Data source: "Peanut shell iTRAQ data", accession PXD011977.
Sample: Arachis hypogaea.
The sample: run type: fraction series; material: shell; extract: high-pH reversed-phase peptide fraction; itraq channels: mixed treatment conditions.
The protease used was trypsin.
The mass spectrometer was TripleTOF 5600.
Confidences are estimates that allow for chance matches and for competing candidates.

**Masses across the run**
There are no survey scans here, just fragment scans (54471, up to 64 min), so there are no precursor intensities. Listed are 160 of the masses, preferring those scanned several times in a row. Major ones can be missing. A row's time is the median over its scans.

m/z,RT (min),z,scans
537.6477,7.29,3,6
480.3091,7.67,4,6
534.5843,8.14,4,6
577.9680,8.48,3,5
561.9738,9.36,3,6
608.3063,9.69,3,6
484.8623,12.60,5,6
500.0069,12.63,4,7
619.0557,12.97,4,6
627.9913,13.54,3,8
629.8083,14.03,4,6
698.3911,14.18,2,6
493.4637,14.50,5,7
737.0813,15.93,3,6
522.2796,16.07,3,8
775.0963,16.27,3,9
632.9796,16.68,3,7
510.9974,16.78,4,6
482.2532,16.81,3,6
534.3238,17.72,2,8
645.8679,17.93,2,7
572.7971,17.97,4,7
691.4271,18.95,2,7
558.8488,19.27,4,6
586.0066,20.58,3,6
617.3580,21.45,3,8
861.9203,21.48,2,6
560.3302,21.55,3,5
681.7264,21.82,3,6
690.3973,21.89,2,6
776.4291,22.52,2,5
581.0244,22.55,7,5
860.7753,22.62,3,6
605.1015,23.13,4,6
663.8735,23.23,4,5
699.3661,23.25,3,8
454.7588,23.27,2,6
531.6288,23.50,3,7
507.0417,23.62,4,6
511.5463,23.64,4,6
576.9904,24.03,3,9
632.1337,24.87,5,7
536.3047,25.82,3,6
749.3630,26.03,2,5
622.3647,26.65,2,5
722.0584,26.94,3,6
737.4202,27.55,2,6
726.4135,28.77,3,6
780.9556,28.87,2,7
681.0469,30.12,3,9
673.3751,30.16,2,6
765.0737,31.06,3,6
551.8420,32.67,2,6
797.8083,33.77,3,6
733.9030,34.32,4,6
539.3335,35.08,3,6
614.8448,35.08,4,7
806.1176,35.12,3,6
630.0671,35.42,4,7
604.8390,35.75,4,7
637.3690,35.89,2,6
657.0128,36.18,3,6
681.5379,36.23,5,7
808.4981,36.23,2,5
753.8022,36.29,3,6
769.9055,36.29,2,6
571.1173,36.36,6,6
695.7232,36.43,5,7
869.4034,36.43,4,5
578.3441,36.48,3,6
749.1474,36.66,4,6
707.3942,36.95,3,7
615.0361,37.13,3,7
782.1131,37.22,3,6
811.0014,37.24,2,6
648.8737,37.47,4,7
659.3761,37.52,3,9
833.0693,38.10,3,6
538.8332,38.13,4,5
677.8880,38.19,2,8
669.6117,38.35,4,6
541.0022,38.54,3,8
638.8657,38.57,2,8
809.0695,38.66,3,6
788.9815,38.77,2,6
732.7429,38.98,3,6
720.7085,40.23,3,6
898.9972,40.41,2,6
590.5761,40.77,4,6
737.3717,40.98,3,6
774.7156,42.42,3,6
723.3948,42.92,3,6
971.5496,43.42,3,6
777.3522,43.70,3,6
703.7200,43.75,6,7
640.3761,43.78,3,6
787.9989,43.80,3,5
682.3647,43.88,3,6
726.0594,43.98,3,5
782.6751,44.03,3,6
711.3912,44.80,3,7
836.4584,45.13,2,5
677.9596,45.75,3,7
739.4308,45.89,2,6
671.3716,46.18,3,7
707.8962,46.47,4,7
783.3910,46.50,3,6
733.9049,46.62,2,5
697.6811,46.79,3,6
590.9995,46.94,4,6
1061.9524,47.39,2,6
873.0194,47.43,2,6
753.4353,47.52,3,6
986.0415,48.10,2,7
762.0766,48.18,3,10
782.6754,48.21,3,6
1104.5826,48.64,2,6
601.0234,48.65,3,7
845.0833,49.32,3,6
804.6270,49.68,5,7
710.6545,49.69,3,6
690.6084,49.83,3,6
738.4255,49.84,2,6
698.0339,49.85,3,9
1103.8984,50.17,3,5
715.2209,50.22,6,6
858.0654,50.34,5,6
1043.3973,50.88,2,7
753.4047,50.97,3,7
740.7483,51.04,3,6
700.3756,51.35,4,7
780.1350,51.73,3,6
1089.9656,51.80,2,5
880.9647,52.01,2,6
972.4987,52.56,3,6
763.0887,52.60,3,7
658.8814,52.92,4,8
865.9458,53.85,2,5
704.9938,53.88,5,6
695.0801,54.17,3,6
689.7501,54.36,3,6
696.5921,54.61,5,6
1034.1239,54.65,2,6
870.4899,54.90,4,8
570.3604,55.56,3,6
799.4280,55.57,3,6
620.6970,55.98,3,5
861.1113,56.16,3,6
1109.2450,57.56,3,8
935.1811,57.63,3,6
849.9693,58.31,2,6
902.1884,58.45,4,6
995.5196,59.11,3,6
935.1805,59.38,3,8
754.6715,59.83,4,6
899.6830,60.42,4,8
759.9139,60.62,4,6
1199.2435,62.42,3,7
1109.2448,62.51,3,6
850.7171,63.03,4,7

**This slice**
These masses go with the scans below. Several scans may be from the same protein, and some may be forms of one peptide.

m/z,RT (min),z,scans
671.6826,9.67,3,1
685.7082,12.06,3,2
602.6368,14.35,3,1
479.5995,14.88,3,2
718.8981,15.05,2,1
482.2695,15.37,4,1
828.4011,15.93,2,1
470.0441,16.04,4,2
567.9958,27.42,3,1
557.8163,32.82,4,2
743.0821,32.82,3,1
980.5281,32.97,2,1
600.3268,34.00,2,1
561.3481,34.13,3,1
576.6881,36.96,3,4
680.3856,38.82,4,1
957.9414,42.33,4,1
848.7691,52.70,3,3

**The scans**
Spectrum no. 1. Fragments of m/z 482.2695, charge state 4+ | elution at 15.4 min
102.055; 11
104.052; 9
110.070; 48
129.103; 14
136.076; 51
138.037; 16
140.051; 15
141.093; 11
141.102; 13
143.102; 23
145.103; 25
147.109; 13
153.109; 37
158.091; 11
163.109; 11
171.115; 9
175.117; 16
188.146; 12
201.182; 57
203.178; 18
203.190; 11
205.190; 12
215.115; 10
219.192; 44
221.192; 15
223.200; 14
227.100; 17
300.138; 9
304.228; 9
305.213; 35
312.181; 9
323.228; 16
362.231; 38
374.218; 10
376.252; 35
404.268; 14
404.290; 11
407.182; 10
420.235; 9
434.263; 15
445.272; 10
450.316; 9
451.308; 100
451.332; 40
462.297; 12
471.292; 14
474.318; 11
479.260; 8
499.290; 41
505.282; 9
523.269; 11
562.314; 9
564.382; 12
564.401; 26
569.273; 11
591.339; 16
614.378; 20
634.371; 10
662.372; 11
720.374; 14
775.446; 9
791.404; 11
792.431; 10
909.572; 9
Match: [iTRAQ8plex]-ASQEAPEPTFIK[iTRAQ8plex]
P(correct): 0.90
Also possible: nothing close
Protein: Bet v I/Major latex protein domain-containing protein (Ahy_B03g062718, A0A444ZV23)
Fragment annotation: 376.252 b_1, 305.213 tag ion, 564.401 y_2, 591.339 b_3, 720.374 b_4, 102.055 imm E, 445.272 b_2-H2O, 909.572 y_5

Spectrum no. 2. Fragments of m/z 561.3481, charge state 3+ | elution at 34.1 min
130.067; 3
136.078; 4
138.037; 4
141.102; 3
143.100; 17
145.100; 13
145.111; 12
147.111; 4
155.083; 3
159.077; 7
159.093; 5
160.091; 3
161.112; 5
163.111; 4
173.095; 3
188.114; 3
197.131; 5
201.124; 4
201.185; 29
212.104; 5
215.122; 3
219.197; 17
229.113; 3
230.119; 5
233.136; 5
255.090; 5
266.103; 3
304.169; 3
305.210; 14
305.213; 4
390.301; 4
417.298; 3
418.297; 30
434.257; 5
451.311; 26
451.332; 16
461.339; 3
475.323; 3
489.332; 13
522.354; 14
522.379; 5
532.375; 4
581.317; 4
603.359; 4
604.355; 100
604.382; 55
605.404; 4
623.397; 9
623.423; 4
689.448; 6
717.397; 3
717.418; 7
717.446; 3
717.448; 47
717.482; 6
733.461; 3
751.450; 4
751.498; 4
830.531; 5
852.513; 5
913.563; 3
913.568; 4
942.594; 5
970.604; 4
Match: [iTRAQ8plex]-LADILTGATAK[iTRAQ8plex]
P(correct): 0.99
Also possible: nothing close
Protein: Late embryogenesis abundant protein (Ahy_B09g100138, N1NKG9)
Fragment annotation: 604.355 b_3, 418.297 b_1, 451.311 y_1, 522.354 y_2, 489.332 b_2, 623.397 y_3, 689.448 a_4, 830.531 b_5, 852.513 y_6, 970.604 b_7-H2O, 751.450 y_5, 913.568 b_6-H2O, 390.301 a_1, 605.404 y_3-H2O, 305.213 tag ion, 717.446 b_4, 733.461 y_5-H2O, 461.339 a_2

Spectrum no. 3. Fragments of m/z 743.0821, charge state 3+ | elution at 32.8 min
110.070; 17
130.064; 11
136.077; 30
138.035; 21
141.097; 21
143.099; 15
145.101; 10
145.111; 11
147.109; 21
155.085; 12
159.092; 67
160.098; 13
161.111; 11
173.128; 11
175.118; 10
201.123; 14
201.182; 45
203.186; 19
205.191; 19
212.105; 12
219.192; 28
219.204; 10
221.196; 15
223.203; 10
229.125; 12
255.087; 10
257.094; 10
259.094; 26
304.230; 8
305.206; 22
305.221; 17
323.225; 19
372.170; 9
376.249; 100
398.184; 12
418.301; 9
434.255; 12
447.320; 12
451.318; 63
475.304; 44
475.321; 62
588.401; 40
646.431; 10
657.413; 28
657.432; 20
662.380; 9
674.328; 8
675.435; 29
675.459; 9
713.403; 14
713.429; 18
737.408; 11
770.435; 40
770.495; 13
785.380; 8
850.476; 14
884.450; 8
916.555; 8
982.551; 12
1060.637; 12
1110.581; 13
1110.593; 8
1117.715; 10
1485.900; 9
Match: [iTRAQ8plex]-AVISLQSNPGWGFDK[iTRAQ8plex]
P(correct): 0.99
Also possible: nothing close
Protein: ENTH domain-containing protein (Ahy_A04g021558, A0A445DKQ0)
Fragment annotation: 376.249 b_1, 159.092 imm W, 451.318 y_1, 475.321 b_2, 770.435 y_4, 588.401 b_3, 675.435 b_4, 657.432 b_4-H2O, 713.403 y_3, 447.320 a_2, 398.184 int PGWG, 737.408 precursor-NH3(3+), 1110.593 y_7

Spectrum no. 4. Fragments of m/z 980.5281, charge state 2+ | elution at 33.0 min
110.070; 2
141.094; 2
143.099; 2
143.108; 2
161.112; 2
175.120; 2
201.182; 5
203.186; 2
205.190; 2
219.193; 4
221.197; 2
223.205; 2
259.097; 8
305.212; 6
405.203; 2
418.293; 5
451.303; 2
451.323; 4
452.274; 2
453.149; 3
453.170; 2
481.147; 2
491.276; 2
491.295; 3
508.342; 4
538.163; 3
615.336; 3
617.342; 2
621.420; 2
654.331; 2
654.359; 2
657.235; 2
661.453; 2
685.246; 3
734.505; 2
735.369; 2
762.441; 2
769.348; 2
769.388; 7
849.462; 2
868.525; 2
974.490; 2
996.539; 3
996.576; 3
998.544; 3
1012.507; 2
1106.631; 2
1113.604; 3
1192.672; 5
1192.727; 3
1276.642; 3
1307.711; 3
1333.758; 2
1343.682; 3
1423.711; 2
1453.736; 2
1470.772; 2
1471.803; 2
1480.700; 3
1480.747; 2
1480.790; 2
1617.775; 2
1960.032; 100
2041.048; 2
Match: [iTRAQ8plex]-WYNAEEEILGK[iTRAQ8plex]
P(correct): 0.90
Also possible: nothing close
Protein: Xylose isomerase (Ahy_B03g064806, A0A445A0D9)
Fragment annotation: 305.212 tag ion, 1192.672 y_8, 508.342 y_2, 451.323 y_1, 491.295 b_1, 734.505 y_4, 654.359 b_2, 621.420 y_3

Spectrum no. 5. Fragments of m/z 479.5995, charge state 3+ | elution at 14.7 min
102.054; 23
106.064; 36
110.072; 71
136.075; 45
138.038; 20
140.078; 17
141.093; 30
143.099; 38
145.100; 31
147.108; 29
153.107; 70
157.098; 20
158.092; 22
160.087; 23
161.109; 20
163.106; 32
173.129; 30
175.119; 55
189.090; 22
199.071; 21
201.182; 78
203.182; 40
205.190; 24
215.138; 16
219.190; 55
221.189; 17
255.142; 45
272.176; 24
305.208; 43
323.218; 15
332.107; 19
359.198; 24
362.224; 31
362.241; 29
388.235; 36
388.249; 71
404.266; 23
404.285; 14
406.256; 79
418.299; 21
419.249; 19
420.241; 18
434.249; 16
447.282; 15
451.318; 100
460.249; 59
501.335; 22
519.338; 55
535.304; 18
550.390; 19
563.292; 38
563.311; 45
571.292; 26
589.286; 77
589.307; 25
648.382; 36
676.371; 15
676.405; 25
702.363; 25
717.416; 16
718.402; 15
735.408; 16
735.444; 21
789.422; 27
Match: [iTRAQ8plex]-TLESLETSPR
P(correct): 0.99
Also possible: nothing close
Protein: Peptidyl-prolyl cis-trans isomerase (Ahy_A09g045088, A0A445BLI6)
Fragment annotation: 406.256 b_1, 589.286 y_5, 460.249 y_4, 519.338 b_2, 175.119 y_1, 255.142 y_2-NH3, 305.208 tag ion, 648.382 b_3, 789.422 y_7, 571.292 y_5-H2O, 702.363 y_6, 272.176 y_2, 359.198 y_3, 102.054 imm E, 158.092 y_1-NH3, 501.335 b_2-H2O, 717.416 b_4-H2O, 735.408 b_4

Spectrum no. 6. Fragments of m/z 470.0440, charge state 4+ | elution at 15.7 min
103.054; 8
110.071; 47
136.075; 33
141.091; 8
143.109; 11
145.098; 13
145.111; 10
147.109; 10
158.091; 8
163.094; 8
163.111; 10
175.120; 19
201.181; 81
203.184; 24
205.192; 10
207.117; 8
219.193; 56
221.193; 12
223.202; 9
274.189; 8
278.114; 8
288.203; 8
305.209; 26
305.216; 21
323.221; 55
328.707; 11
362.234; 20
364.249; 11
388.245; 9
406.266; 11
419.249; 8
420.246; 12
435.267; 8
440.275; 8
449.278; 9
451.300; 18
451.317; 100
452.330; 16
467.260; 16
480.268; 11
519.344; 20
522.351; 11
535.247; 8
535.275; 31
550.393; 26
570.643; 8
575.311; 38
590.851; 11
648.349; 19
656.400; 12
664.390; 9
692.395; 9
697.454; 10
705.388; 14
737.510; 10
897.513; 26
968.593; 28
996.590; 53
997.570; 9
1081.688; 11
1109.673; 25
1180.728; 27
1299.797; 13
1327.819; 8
Match: [iTRAQ8plex]-K[iTRAQ8plex]AVN[Deamidated]SAFVK[iTRAQ8plex]
P(correct): 0.70
Also possible: nothing close
Protein: protein-serine/threonine phosphatase (Ahy_Scaffold1g107223, A0A444WUY6), if the peptide is right
Fragment annotation: 451.317 y_1, 1180.728 b_6, 305.209 tag ion, 550.393 y_2, 1109.673 b_5, 590.851 b_6(2+), 737.510 b_1, 697.454 y_3, 664.390 b_7(2+)

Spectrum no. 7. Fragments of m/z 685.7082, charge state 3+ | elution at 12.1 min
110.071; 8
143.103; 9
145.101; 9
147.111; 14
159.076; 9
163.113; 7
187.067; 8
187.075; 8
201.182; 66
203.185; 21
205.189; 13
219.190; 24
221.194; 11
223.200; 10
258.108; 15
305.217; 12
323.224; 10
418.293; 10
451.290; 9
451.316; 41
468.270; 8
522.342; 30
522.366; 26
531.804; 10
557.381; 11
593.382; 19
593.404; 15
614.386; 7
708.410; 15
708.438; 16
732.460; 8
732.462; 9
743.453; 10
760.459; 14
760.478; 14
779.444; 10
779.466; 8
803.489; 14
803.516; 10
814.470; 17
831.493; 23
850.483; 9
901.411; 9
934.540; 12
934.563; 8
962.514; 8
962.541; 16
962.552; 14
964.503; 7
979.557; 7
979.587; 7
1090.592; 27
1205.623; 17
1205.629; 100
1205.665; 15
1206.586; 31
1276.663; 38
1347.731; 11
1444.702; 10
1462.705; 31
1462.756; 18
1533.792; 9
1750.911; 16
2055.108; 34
Match: [iTRAQ8plex]-LRGEAMQDAADAAK[iTRAQ8plex]
P(correct): 0.99
Also possible: nothing close
Protein: Malonyl-CoA:ACP transacylase (MAT) domain-containing protein (Ahy_A01g004327, A0A445EVS9)
Fragment annotation: 451.316 y_1, 1276.663 b_9, 2055.108 precursor, 1462.705 b_11, 1206.586 y_9-H2O, 1090.592 b_7, 831.493 b_5, 593.382 y_3, 814.470 b_5-NH3, 1205.623 b_8, 962.541 b_6, 708.410 y_4, 258.108 int GEA, 760.459 b_4, 934.540 a_6, 557.381 b_2-NH3, 1444.702 b_11-H2O, 418.293 b_1, 1533.792 b_12, 732.462 a_4, 850.483 y_6, 779.466 y_5, 614.386 b_3-NH3

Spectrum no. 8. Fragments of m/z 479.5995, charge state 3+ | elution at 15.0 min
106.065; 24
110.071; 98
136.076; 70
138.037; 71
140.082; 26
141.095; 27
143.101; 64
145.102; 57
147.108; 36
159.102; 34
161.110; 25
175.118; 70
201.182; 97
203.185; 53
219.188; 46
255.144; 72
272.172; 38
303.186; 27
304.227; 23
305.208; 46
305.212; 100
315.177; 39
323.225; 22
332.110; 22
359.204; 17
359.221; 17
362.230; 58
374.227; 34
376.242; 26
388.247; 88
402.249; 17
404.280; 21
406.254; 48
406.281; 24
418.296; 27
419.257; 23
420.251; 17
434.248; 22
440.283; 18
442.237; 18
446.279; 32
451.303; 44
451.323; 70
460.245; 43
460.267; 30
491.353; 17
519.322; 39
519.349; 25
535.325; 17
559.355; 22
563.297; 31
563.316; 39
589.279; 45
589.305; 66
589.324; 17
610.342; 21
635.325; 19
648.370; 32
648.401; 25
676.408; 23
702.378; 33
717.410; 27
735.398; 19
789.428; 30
The same precursor as scan 5 and at about the same time. The peaks in common include that scan's b_1, b_2, y_1, y_2, y_3, y_4 and y_6.
Match: [iTRAQ8plex]-TLESLETSPR
P(correct): 0.99
Also possible: nothing close
Protein: Peptidyl-prolyl cis-trans isomerase (Ahy_A09g045088, A0A445BLI6)
Fragment annotation: 305.212 tag ion, 255.144 y_2-NH3, 175.118 y_1, 589.305 y_5, 406.254 b_1, 460.245 y_4, 272.172 y_2, 702.378 y_6, 717.410 b_4-H2O, 519.349 b_2, 442.237 y_4-H2O, 359.204 y_3, 491.353 a_2

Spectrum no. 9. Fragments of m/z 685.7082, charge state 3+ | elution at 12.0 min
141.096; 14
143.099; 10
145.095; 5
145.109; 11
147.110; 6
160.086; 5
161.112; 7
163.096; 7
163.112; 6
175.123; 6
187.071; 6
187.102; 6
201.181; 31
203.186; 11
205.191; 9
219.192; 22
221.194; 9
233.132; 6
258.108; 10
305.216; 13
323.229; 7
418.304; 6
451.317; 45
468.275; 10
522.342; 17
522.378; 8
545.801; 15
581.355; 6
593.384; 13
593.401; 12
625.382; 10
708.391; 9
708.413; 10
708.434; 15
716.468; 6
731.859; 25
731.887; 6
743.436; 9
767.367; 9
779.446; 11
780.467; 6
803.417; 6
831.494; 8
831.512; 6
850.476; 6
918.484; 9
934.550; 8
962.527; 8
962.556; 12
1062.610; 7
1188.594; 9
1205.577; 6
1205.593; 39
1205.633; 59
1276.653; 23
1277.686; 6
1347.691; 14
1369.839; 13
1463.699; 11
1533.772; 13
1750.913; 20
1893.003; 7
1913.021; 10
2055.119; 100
Same precursor as scan 7 and at about the same time. Shared peaks include scan 7's b_6, b_8, b_9, b_12, y_1, y_3, y_4 and y_6.
Match: [iTRAQ8plex]-LRGEAMQDAADAAK[iTRAQ8plex]
P(correct): 0.99
Also possible: nothing close
Protein: Malonyl-CoA:ACP transacylase (MAT) domain-containing protein (Ahy_A01g004327, A0A445EVS9)
Fragment annotation: 1205.633 b_8, 451.317 y_1, 731.859 b_11(2+), 1276.653 b_9, 522.342 y_2, 545.801 b_7(2+), 1347.691 b_10, 593.384 y_3, 1533.772 b_12, 1463.699 y_12-H2O, 779.446 y_5, 258.108 int GEA, 708.413 y_4, 743.436 b_4-NH3, 1188.594 b_8-NH3, 767.367 b_12(2+), 962.527 b_6, 831.494 b_5, 850.476 y_6, 418.304 b_1

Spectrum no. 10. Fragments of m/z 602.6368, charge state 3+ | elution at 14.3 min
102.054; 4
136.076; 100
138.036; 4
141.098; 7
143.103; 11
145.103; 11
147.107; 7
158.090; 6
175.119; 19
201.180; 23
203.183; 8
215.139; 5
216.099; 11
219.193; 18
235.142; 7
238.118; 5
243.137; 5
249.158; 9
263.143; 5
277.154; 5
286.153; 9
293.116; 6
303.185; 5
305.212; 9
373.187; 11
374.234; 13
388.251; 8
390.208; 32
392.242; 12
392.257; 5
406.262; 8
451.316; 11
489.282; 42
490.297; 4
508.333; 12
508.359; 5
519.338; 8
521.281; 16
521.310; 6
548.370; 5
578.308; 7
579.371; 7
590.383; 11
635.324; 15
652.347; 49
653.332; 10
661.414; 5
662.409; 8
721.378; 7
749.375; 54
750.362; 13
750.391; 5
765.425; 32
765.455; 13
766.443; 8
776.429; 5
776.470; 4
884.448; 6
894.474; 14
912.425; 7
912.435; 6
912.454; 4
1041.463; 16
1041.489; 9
Match: [iTRAQ8plex]-SEGGNYELYVSQR
P(correct): 0.99
Also possible: nothing close
Protein: TF-B3 domain-containing protein (Ahy_B06g086045, A0A444YWJ8)
Fragment annotation: 136.076 imm Y, 749.375 b_5, 652.347 y_5, 489.282 y_4, 390.208 y_3, 765.425 y_6, 175.119 y_1, 521.281 b_2, 635.324 b_4, 894.474 y_7, 392.242 b_1, 373.187 y_3-NH3, 216.099 int SQ, 1041.489 b_7, 249.158 int LY-CO, 305.212 tag ion, 286.153 y_2-NH3, 721.378 a_5, 578.308 b_3, 158.090 y_1-NH3, 912.435 b_6, 277.154 int LY, 102.054 imm E

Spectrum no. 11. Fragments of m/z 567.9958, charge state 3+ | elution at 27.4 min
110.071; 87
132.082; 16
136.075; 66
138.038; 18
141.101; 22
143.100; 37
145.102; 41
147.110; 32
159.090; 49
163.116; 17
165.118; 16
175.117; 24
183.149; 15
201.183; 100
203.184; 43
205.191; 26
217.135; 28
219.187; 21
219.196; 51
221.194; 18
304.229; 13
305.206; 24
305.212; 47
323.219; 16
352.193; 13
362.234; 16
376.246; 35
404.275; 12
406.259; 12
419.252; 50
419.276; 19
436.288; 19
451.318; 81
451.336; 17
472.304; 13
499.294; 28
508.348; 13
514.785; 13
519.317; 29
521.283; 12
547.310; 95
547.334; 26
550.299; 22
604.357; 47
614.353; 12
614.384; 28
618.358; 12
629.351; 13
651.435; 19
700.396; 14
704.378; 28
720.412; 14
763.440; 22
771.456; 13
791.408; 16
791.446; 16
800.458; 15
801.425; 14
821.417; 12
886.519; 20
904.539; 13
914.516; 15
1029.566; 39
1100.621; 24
Match: unidentified

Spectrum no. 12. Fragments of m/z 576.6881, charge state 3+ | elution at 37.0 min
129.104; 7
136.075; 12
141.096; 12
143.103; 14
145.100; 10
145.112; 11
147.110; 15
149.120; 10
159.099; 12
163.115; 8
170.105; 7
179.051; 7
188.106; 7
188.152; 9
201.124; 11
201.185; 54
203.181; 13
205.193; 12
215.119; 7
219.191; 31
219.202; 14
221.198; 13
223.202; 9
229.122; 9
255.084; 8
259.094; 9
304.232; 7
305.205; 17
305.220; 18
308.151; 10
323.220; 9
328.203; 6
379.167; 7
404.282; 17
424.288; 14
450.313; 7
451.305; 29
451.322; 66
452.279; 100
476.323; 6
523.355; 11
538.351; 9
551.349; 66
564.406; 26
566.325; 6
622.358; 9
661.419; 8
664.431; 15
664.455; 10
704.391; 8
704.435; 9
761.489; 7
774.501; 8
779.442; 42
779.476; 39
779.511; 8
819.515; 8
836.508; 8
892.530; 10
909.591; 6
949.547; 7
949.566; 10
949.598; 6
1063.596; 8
Match: [iTRAQ8plex]-FVIDIGNTLK[iTRAQ8plex]
P(correct): 0.99
Also possible: nothing close
Protein: mannitol dehydrogenase (Ahy_Scaffold1g107478, A0A444WW12)
Fragment annotation: 452.279 b_1, 551.349 b_2, 451.322 y_1, 779.476 b_4, 564.406 y_2, 664.431 b_3, 424.288 a_1, 523.355 a_2, 892.530 b_5, 949.566 b_6, 836.508 y_5, 1063.596 b_7, 761.489 y_4-H2O, 949.598 y_6

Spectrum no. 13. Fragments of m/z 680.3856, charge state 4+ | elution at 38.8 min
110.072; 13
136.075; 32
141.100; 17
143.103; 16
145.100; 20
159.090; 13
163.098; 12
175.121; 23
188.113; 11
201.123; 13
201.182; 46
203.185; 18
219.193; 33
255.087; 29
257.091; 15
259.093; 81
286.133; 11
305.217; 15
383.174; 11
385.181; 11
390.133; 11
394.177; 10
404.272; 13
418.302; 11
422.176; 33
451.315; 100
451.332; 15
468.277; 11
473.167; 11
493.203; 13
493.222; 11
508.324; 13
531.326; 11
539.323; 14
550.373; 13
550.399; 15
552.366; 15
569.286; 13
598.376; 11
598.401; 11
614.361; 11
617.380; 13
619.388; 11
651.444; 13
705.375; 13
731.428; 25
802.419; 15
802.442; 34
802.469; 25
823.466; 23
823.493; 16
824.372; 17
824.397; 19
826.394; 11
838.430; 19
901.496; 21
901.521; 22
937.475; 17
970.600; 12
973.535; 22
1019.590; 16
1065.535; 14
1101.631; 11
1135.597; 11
Match: [iTRAQ8plex]-YAPSVVAQVTYDPSLPQFK[iTRAQ8plex]
P(correct): 0.90
Also possible: nothing close
Protein: Heme-binding-like protein (Ahy_A02g006935, A0A445EBP2)
Fragment annotation: 451.315 y_1, 136.075 imm Y, 823.493 y_4, 539.323 b_2, 705.375 b_4-H2O, 468.277 b_1, 598.376 y_2

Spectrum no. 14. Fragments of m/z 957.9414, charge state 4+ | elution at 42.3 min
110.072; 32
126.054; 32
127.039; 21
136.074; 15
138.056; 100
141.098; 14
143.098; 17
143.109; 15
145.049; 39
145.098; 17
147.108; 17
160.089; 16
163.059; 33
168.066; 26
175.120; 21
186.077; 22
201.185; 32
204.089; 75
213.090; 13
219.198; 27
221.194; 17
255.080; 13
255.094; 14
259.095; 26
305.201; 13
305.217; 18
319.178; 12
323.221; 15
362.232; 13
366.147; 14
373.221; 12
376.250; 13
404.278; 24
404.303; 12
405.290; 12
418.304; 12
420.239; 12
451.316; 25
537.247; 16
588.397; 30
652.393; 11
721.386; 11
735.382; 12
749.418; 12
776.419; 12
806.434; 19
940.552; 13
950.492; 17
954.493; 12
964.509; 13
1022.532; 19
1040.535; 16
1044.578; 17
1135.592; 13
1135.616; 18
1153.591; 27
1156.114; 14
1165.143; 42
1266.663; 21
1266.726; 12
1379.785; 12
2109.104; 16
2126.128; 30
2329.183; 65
Match: [iTRAQ8plex]-VTEDGFSLLLSQVN[Glycan:HexNAc2Hex8]GSR
P(correct): 0.90
Also possible: nothing close
Protein: Strictosidine synthase conserved region domain-containing protein (Ahy_A03g013770, A0A445DW73)
Fragment annotation: 138.056 HexNAc fragment, 204.089 HexNAc, 2329.183 Y1, 2126.128 Y0, 1153.591 b_8, 168.066 HexNAc-2H2O, 404.278 b_1, 186.077 HexNAc-H2O, 1266.663 b_9, 175.120 y_1, 806.434 b_5, 1040.535 b_7, 160.089 y_3(2+), 1135.592 b_8-H2O, 1379.785 b_10, 319.178 y_3

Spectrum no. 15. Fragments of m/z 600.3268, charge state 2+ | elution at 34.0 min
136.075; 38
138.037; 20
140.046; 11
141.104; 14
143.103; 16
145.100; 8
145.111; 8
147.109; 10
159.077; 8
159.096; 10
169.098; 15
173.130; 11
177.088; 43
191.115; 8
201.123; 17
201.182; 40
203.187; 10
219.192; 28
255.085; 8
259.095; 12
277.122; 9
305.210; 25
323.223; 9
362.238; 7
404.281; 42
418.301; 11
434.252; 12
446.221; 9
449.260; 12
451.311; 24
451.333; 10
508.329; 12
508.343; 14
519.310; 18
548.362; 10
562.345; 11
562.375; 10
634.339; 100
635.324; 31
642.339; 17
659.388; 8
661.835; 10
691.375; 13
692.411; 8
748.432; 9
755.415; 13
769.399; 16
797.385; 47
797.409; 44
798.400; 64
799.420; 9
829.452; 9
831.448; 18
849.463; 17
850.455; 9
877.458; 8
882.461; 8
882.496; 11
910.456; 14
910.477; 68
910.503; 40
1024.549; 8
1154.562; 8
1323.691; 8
Match: [iTRAQ8plex]-VDDYLLSA
P(correct): 0.99
Also possible: nothing close
Protein: Bet v I/Major latex protein domain-containing protein (Ahy_B03g062718, A0A444ZV23)
Fragment annotation: 634.339 b_3, 910.477 b_5, 797.409 b_4, 177.088 y_2, 404.281 b_1, 136.075 imm Y, 519.310 b_2, 882.496 a_5, 159.077 y_2-H2O

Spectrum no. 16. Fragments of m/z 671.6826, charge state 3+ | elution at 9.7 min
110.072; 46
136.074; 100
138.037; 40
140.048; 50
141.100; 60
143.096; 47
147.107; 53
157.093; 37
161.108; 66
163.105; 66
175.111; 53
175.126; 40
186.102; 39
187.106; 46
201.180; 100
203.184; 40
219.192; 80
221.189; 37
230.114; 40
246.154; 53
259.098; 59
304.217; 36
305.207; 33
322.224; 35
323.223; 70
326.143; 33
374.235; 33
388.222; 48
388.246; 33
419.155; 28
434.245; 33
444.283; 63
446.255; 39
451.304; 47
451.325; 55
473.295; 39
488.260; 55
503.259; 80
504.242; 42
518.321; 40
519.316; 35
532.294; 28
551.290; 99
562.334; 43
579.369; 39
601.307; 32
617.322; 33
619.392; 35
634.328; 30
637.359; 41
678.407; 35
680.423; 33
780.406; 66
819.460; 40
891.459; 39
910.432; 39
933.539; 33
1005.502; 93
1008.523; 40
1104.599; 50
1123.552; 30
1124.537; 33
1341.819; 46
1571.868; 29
Match: [iTRAQ8plex]-RLNSDDVETQYAAAR
P(correct): 0.99
Also possible: nothing close
Protein: Proline iminopeptidase (Ahy_B10g100816, A0A444WXU4)
Fragment annotation: 136.074 imm Y, 551.290 y_5, 503.259 b_6(2+), 780.406 y_7, 246.154 y_2, 1104.599 b_7, 1008.523 y_9, 388.246 b_4(2+), 617.322 b_8(2+), 1123.552 y_10

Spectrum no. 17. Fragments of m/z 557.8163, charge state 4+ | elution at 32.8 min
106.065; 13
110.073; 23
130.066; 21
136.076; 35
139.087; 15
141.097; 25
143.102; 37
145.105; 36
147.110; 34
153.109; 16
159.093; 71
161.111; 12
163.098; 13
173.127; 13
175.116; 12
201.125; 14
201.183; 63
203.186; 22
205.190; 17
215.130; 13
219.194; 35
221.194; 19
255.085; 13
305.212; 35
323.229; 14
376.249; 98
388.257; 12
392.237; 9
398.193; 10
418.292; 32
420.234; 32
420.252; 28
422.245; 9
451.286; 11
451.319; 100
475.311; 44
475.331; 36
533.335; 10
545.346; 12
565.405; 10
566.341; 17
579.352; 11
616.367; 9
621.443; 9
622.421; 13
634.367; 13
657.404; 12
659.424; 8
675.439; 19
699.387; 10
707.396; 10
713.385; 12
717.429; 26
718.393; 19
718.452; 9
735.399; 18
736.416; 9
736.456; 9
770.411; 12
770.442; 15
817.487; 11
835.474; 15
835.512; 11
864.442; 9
Match: [iTRAQ8plex]-AVISLQSNPGWGFDK[iTRAQ8plex] selected as M+1
P(correct): 0.60
Also possible: nothing close
Protein: ENTH domain-containing protein (Ahy_A04g021558, A0A445DKQ0), if the peptide is right
Fragment annotation: 451.319 y_1, 376.249 b_1, 159.093 imm W, 475.311 b_2, 305.212 tag ion, 675.439 b_4, 566.341 y_2, 770.442 y_4

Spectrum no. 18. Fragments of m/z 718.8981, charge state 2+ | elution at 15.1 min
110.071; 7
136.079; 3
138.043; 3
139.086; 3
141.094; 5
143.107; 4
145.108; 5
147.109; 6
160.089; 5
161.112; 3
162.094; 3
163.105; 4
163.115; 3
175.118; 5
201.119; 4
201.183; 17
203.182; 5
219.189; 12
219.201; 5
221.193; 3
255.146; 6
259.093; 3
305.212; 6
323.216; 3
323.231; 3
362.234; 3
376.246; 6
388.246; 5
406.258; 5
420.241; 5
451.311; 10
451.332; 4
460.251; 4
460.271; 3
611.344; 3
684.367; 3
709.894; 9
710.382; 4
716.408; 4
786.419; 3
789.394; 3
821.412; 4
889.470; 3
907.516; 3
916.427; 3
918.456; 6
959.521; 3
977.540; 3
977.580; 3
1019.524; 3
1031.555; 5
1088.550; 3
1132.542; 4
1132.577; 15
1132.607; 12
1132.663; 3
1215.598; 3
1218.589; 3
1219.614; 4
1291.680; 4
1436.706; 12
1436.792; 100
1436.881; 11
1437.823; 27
The same neutral mass as scan 5, at another charge and at about the same time. The peaks in common include scan 5's b_1, y_1 and y_4.
Match: [iTRAQ8plex]-TLESLETSPR
P(correct): 0.90
Also possible: nothing close
Protein: Peptidyl-prolyl cis-trans isomerase (Ahy_A09g045088, A0A445BLI6)
Fragment annotation: 1436.792 precursor, 709.894 precursor-H2O(2+), 255.146 y_2-NH3, 305.212 tag ion, 918.456 y_8, 406.258 b_1, 175.118 y_1, 460.251 y_4, 710.382 precursor-NH3(2+), 959.521 b_6-H2O, 977.540 b_6, 684.367 y_6-H2O

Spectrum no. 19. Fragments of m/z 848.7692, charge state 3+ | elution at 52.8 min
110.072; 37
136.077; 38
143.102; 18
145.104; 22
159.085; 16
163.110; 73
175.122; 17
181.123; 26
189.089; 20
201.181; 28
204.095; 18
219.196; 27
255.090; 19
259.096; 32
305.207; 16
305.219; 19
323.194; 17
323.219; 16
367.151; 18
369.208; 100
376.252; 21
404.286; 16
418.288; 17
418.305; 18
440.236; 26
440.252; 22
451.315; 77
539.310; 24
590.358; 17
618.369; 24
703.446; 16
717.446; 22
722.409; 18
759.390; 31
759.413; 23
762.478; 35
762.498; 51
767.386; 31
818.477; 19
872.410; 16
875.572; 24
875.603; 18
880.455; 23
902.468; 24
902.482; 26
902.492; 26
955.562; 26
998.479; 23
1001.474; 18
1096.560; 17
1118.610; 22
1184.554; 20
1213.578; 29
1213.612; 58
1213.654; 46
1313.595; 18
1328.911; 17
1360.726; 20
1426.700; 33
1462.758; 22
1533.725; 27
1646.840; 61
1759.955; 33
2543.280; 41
Match: [iTRAQ8plex]-ALEVTHYLEGENYVFWGGR
P(correct): 0.99
Also possible: nothing close
Protein: Xylose isomerase (Ahy_B03g064806, A0A445A0D9)
Fragment annotation: 136.077 imm Y, 110.072 imm H, 1426.700 y_12, 955.562 b_6, 618.369 b_3, 998.479 y_8, 717.446 b_4, 1118.610 b_7, 376.252 b_1, 1184.554 y_10, 1360.726 b_9, 818.477 b_5, 1313.595 y_11, 175.122 y_1

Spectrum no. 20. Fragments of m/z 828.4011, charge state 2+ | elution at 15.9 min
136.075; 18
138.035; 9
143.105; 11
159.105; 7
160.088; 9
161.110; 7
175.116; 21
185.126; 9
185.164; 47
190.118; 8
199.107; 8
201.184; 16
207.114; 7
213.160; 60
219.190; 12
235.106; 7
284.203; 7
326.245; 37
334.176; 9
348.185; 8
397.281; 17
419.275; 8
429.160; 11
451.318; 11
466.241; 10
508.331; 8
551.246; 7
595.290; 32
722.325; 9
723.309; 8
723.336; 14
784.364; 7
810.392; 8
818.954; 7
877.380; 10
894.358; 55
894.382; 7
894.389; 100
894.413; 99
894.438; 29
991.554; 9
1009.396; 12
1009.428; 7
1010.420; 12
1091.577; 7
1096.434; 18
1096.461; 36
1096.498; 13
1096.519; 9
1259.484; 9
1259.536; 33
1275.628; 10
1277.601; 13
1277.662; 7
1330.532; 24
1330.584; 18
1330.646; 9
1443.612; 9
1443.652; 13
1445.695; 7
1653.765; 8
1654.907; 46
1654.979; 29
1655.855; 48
Match: VILAYSDPSDEYQR
P(correct): 0.99
Also possible: nothing close
Protein: Ricin B lectin domain-containing protein (Ahy_B06g084328, A0A444YRM3)
Fragment annotation: 894.389 y_7, 213.160 b_2, 185.164 a_2, 326.245 b_3, 1096.461 y_9, 1259.536 y_10, 595.290 y_4, 1330.532 y_11, 175.116 y_1, 136.075 imm Y, 397.281 b_4, 1443.652 y_12, 429.160 int PSDE, 466.241 y_3, 877.380 y_7-NH3, 722.325 y_12(2+), 1009.428 y_8, 207.114 int AY-CO, 235.106 int AY

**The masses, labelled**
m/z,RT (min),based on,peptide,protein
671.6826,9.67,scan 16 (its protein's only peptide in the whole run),[iTRAQ8plex]-RLNSDDVETQYAAAR,Proline iminopeptidase (A0A444WXU4) (rests on one peptide)
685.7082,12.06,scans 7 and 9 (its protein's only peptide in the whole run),[iTRAQ8plex]-LRGEAMQDAADAAK[iTRAQ8plex],Malonyl-CoA:ACP transacylase (MAT) domain-containing protein (A0A445EVS9) (rests on one peptide)
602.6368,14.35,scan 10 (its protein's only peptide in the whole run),[iTRAQ8plex]-SEGGNYELYVSQR,TF-B3 domain-containing protein (A0A444YWJ8) (rests on one peptide)
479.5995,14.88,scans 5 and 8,[iTRAQ8plex]-TLESLETSPR,Peptidyl-prolyl cis-trans isomerase (A0A445BLI6)
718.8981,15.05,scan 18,[iTRAQ8plex]-TLESLETSPR,Peptidyl-prolyl cis-trans isomerase (A0A445BLI6)
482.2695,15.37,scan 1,[iTRAQ8plex]-ASQEAPEPTFIK[iTRAQ8plex],Bet v I/Major latex protein domain-containing protein (A0A444ZV23)
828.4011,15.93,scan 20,VILAYSDPSDEYQR,Ricin B lectin domain-containing protein (A0A444YRM3)
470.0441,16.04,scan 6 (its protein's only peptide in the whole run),[iTRAQ8plex]-K[iTRAQ8plex]AVN[Deamidated]SAFVK[iTRAQ8plex] (uncertain),"protein-serine/threonine phosphatase (A0A444WUY6), if the peptide is right (rests on one peptide)"
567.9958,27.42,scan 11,unlabelled,-
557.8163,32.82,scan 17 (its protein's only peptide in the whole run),[iTRAQ8plex]-AVISLQSNPGWGFDK[iTRAQ8plex] selected as M+1 (uncertain),"ENTH domain-containing protein (A0A445DKQ0), if the peptide is right (rests on one peptide)"
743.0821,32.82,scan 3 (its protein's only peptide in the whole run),[iTRAQ8plex]-AVISLQSNPGWGFDK[iTRAQ8plex],ENTH domain-containing protein (A0A445DKQ0) (rests on one peptide)
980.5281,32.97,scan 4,[iTRAQ8plex]-WYNAEEEILGK[iTRAQ8plex],Xylose isomerase (A0A445A0D9)
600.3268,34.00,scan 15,[iTRAQ8plex]-VDDYLLSA,Bet v I/Major latex protein domain-containing protein (A0A444ZV23)
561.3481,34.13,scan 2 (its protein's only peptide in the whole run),[iTRAQ8plex]-LADILTGATAK[iTRAQ8plex],Late embryogenesis abundant protein (N1NKG9) (rests on one peptide)
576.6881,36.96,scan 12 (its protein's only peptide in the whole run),[iTRAQ8plex]-FVIDIGNTLK[iTRAQ8plex],mannitol dehydrogenase (A0A444WW12) (rests on one peptide)
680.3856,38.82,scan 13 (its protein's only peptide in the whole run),[iTRAQ8plex]-YAPSVVAQVTYDPSLPQFK[iTRAQ8plex],Heme-binding-like protein (A0A445EBP2) (rests on one peptide)
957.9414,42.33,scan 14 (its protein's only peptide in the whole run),[iTRAQ8plex]-VTEDGFSLLLSQVN[Glycan:HexNAc2Hex8]GSR,Strictosidine synthase conserved region domain-containing protein (A0A445DW73) (rests on one peptide)
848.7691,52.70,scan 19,[iTRAQ8plex]-ALEVTHYLEGENYVFWGGR,Xylose isomerase (A0A445A0D9)

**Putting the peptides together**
- Scans 1 and 15: 2 peptides of Bet v I/Major latex protein domain-containing protein (Ahy_B03g062718, A0A444ZV23). These scans cover residues 127-138 and 148-155 of its 155 residues.
- Scans 4 and 19: 2 peptides of Xylose isomerase (Ahy_B03g064806, A0A445A0D9). These scans cover residues 66-76 and 238-256 of its 501 residues.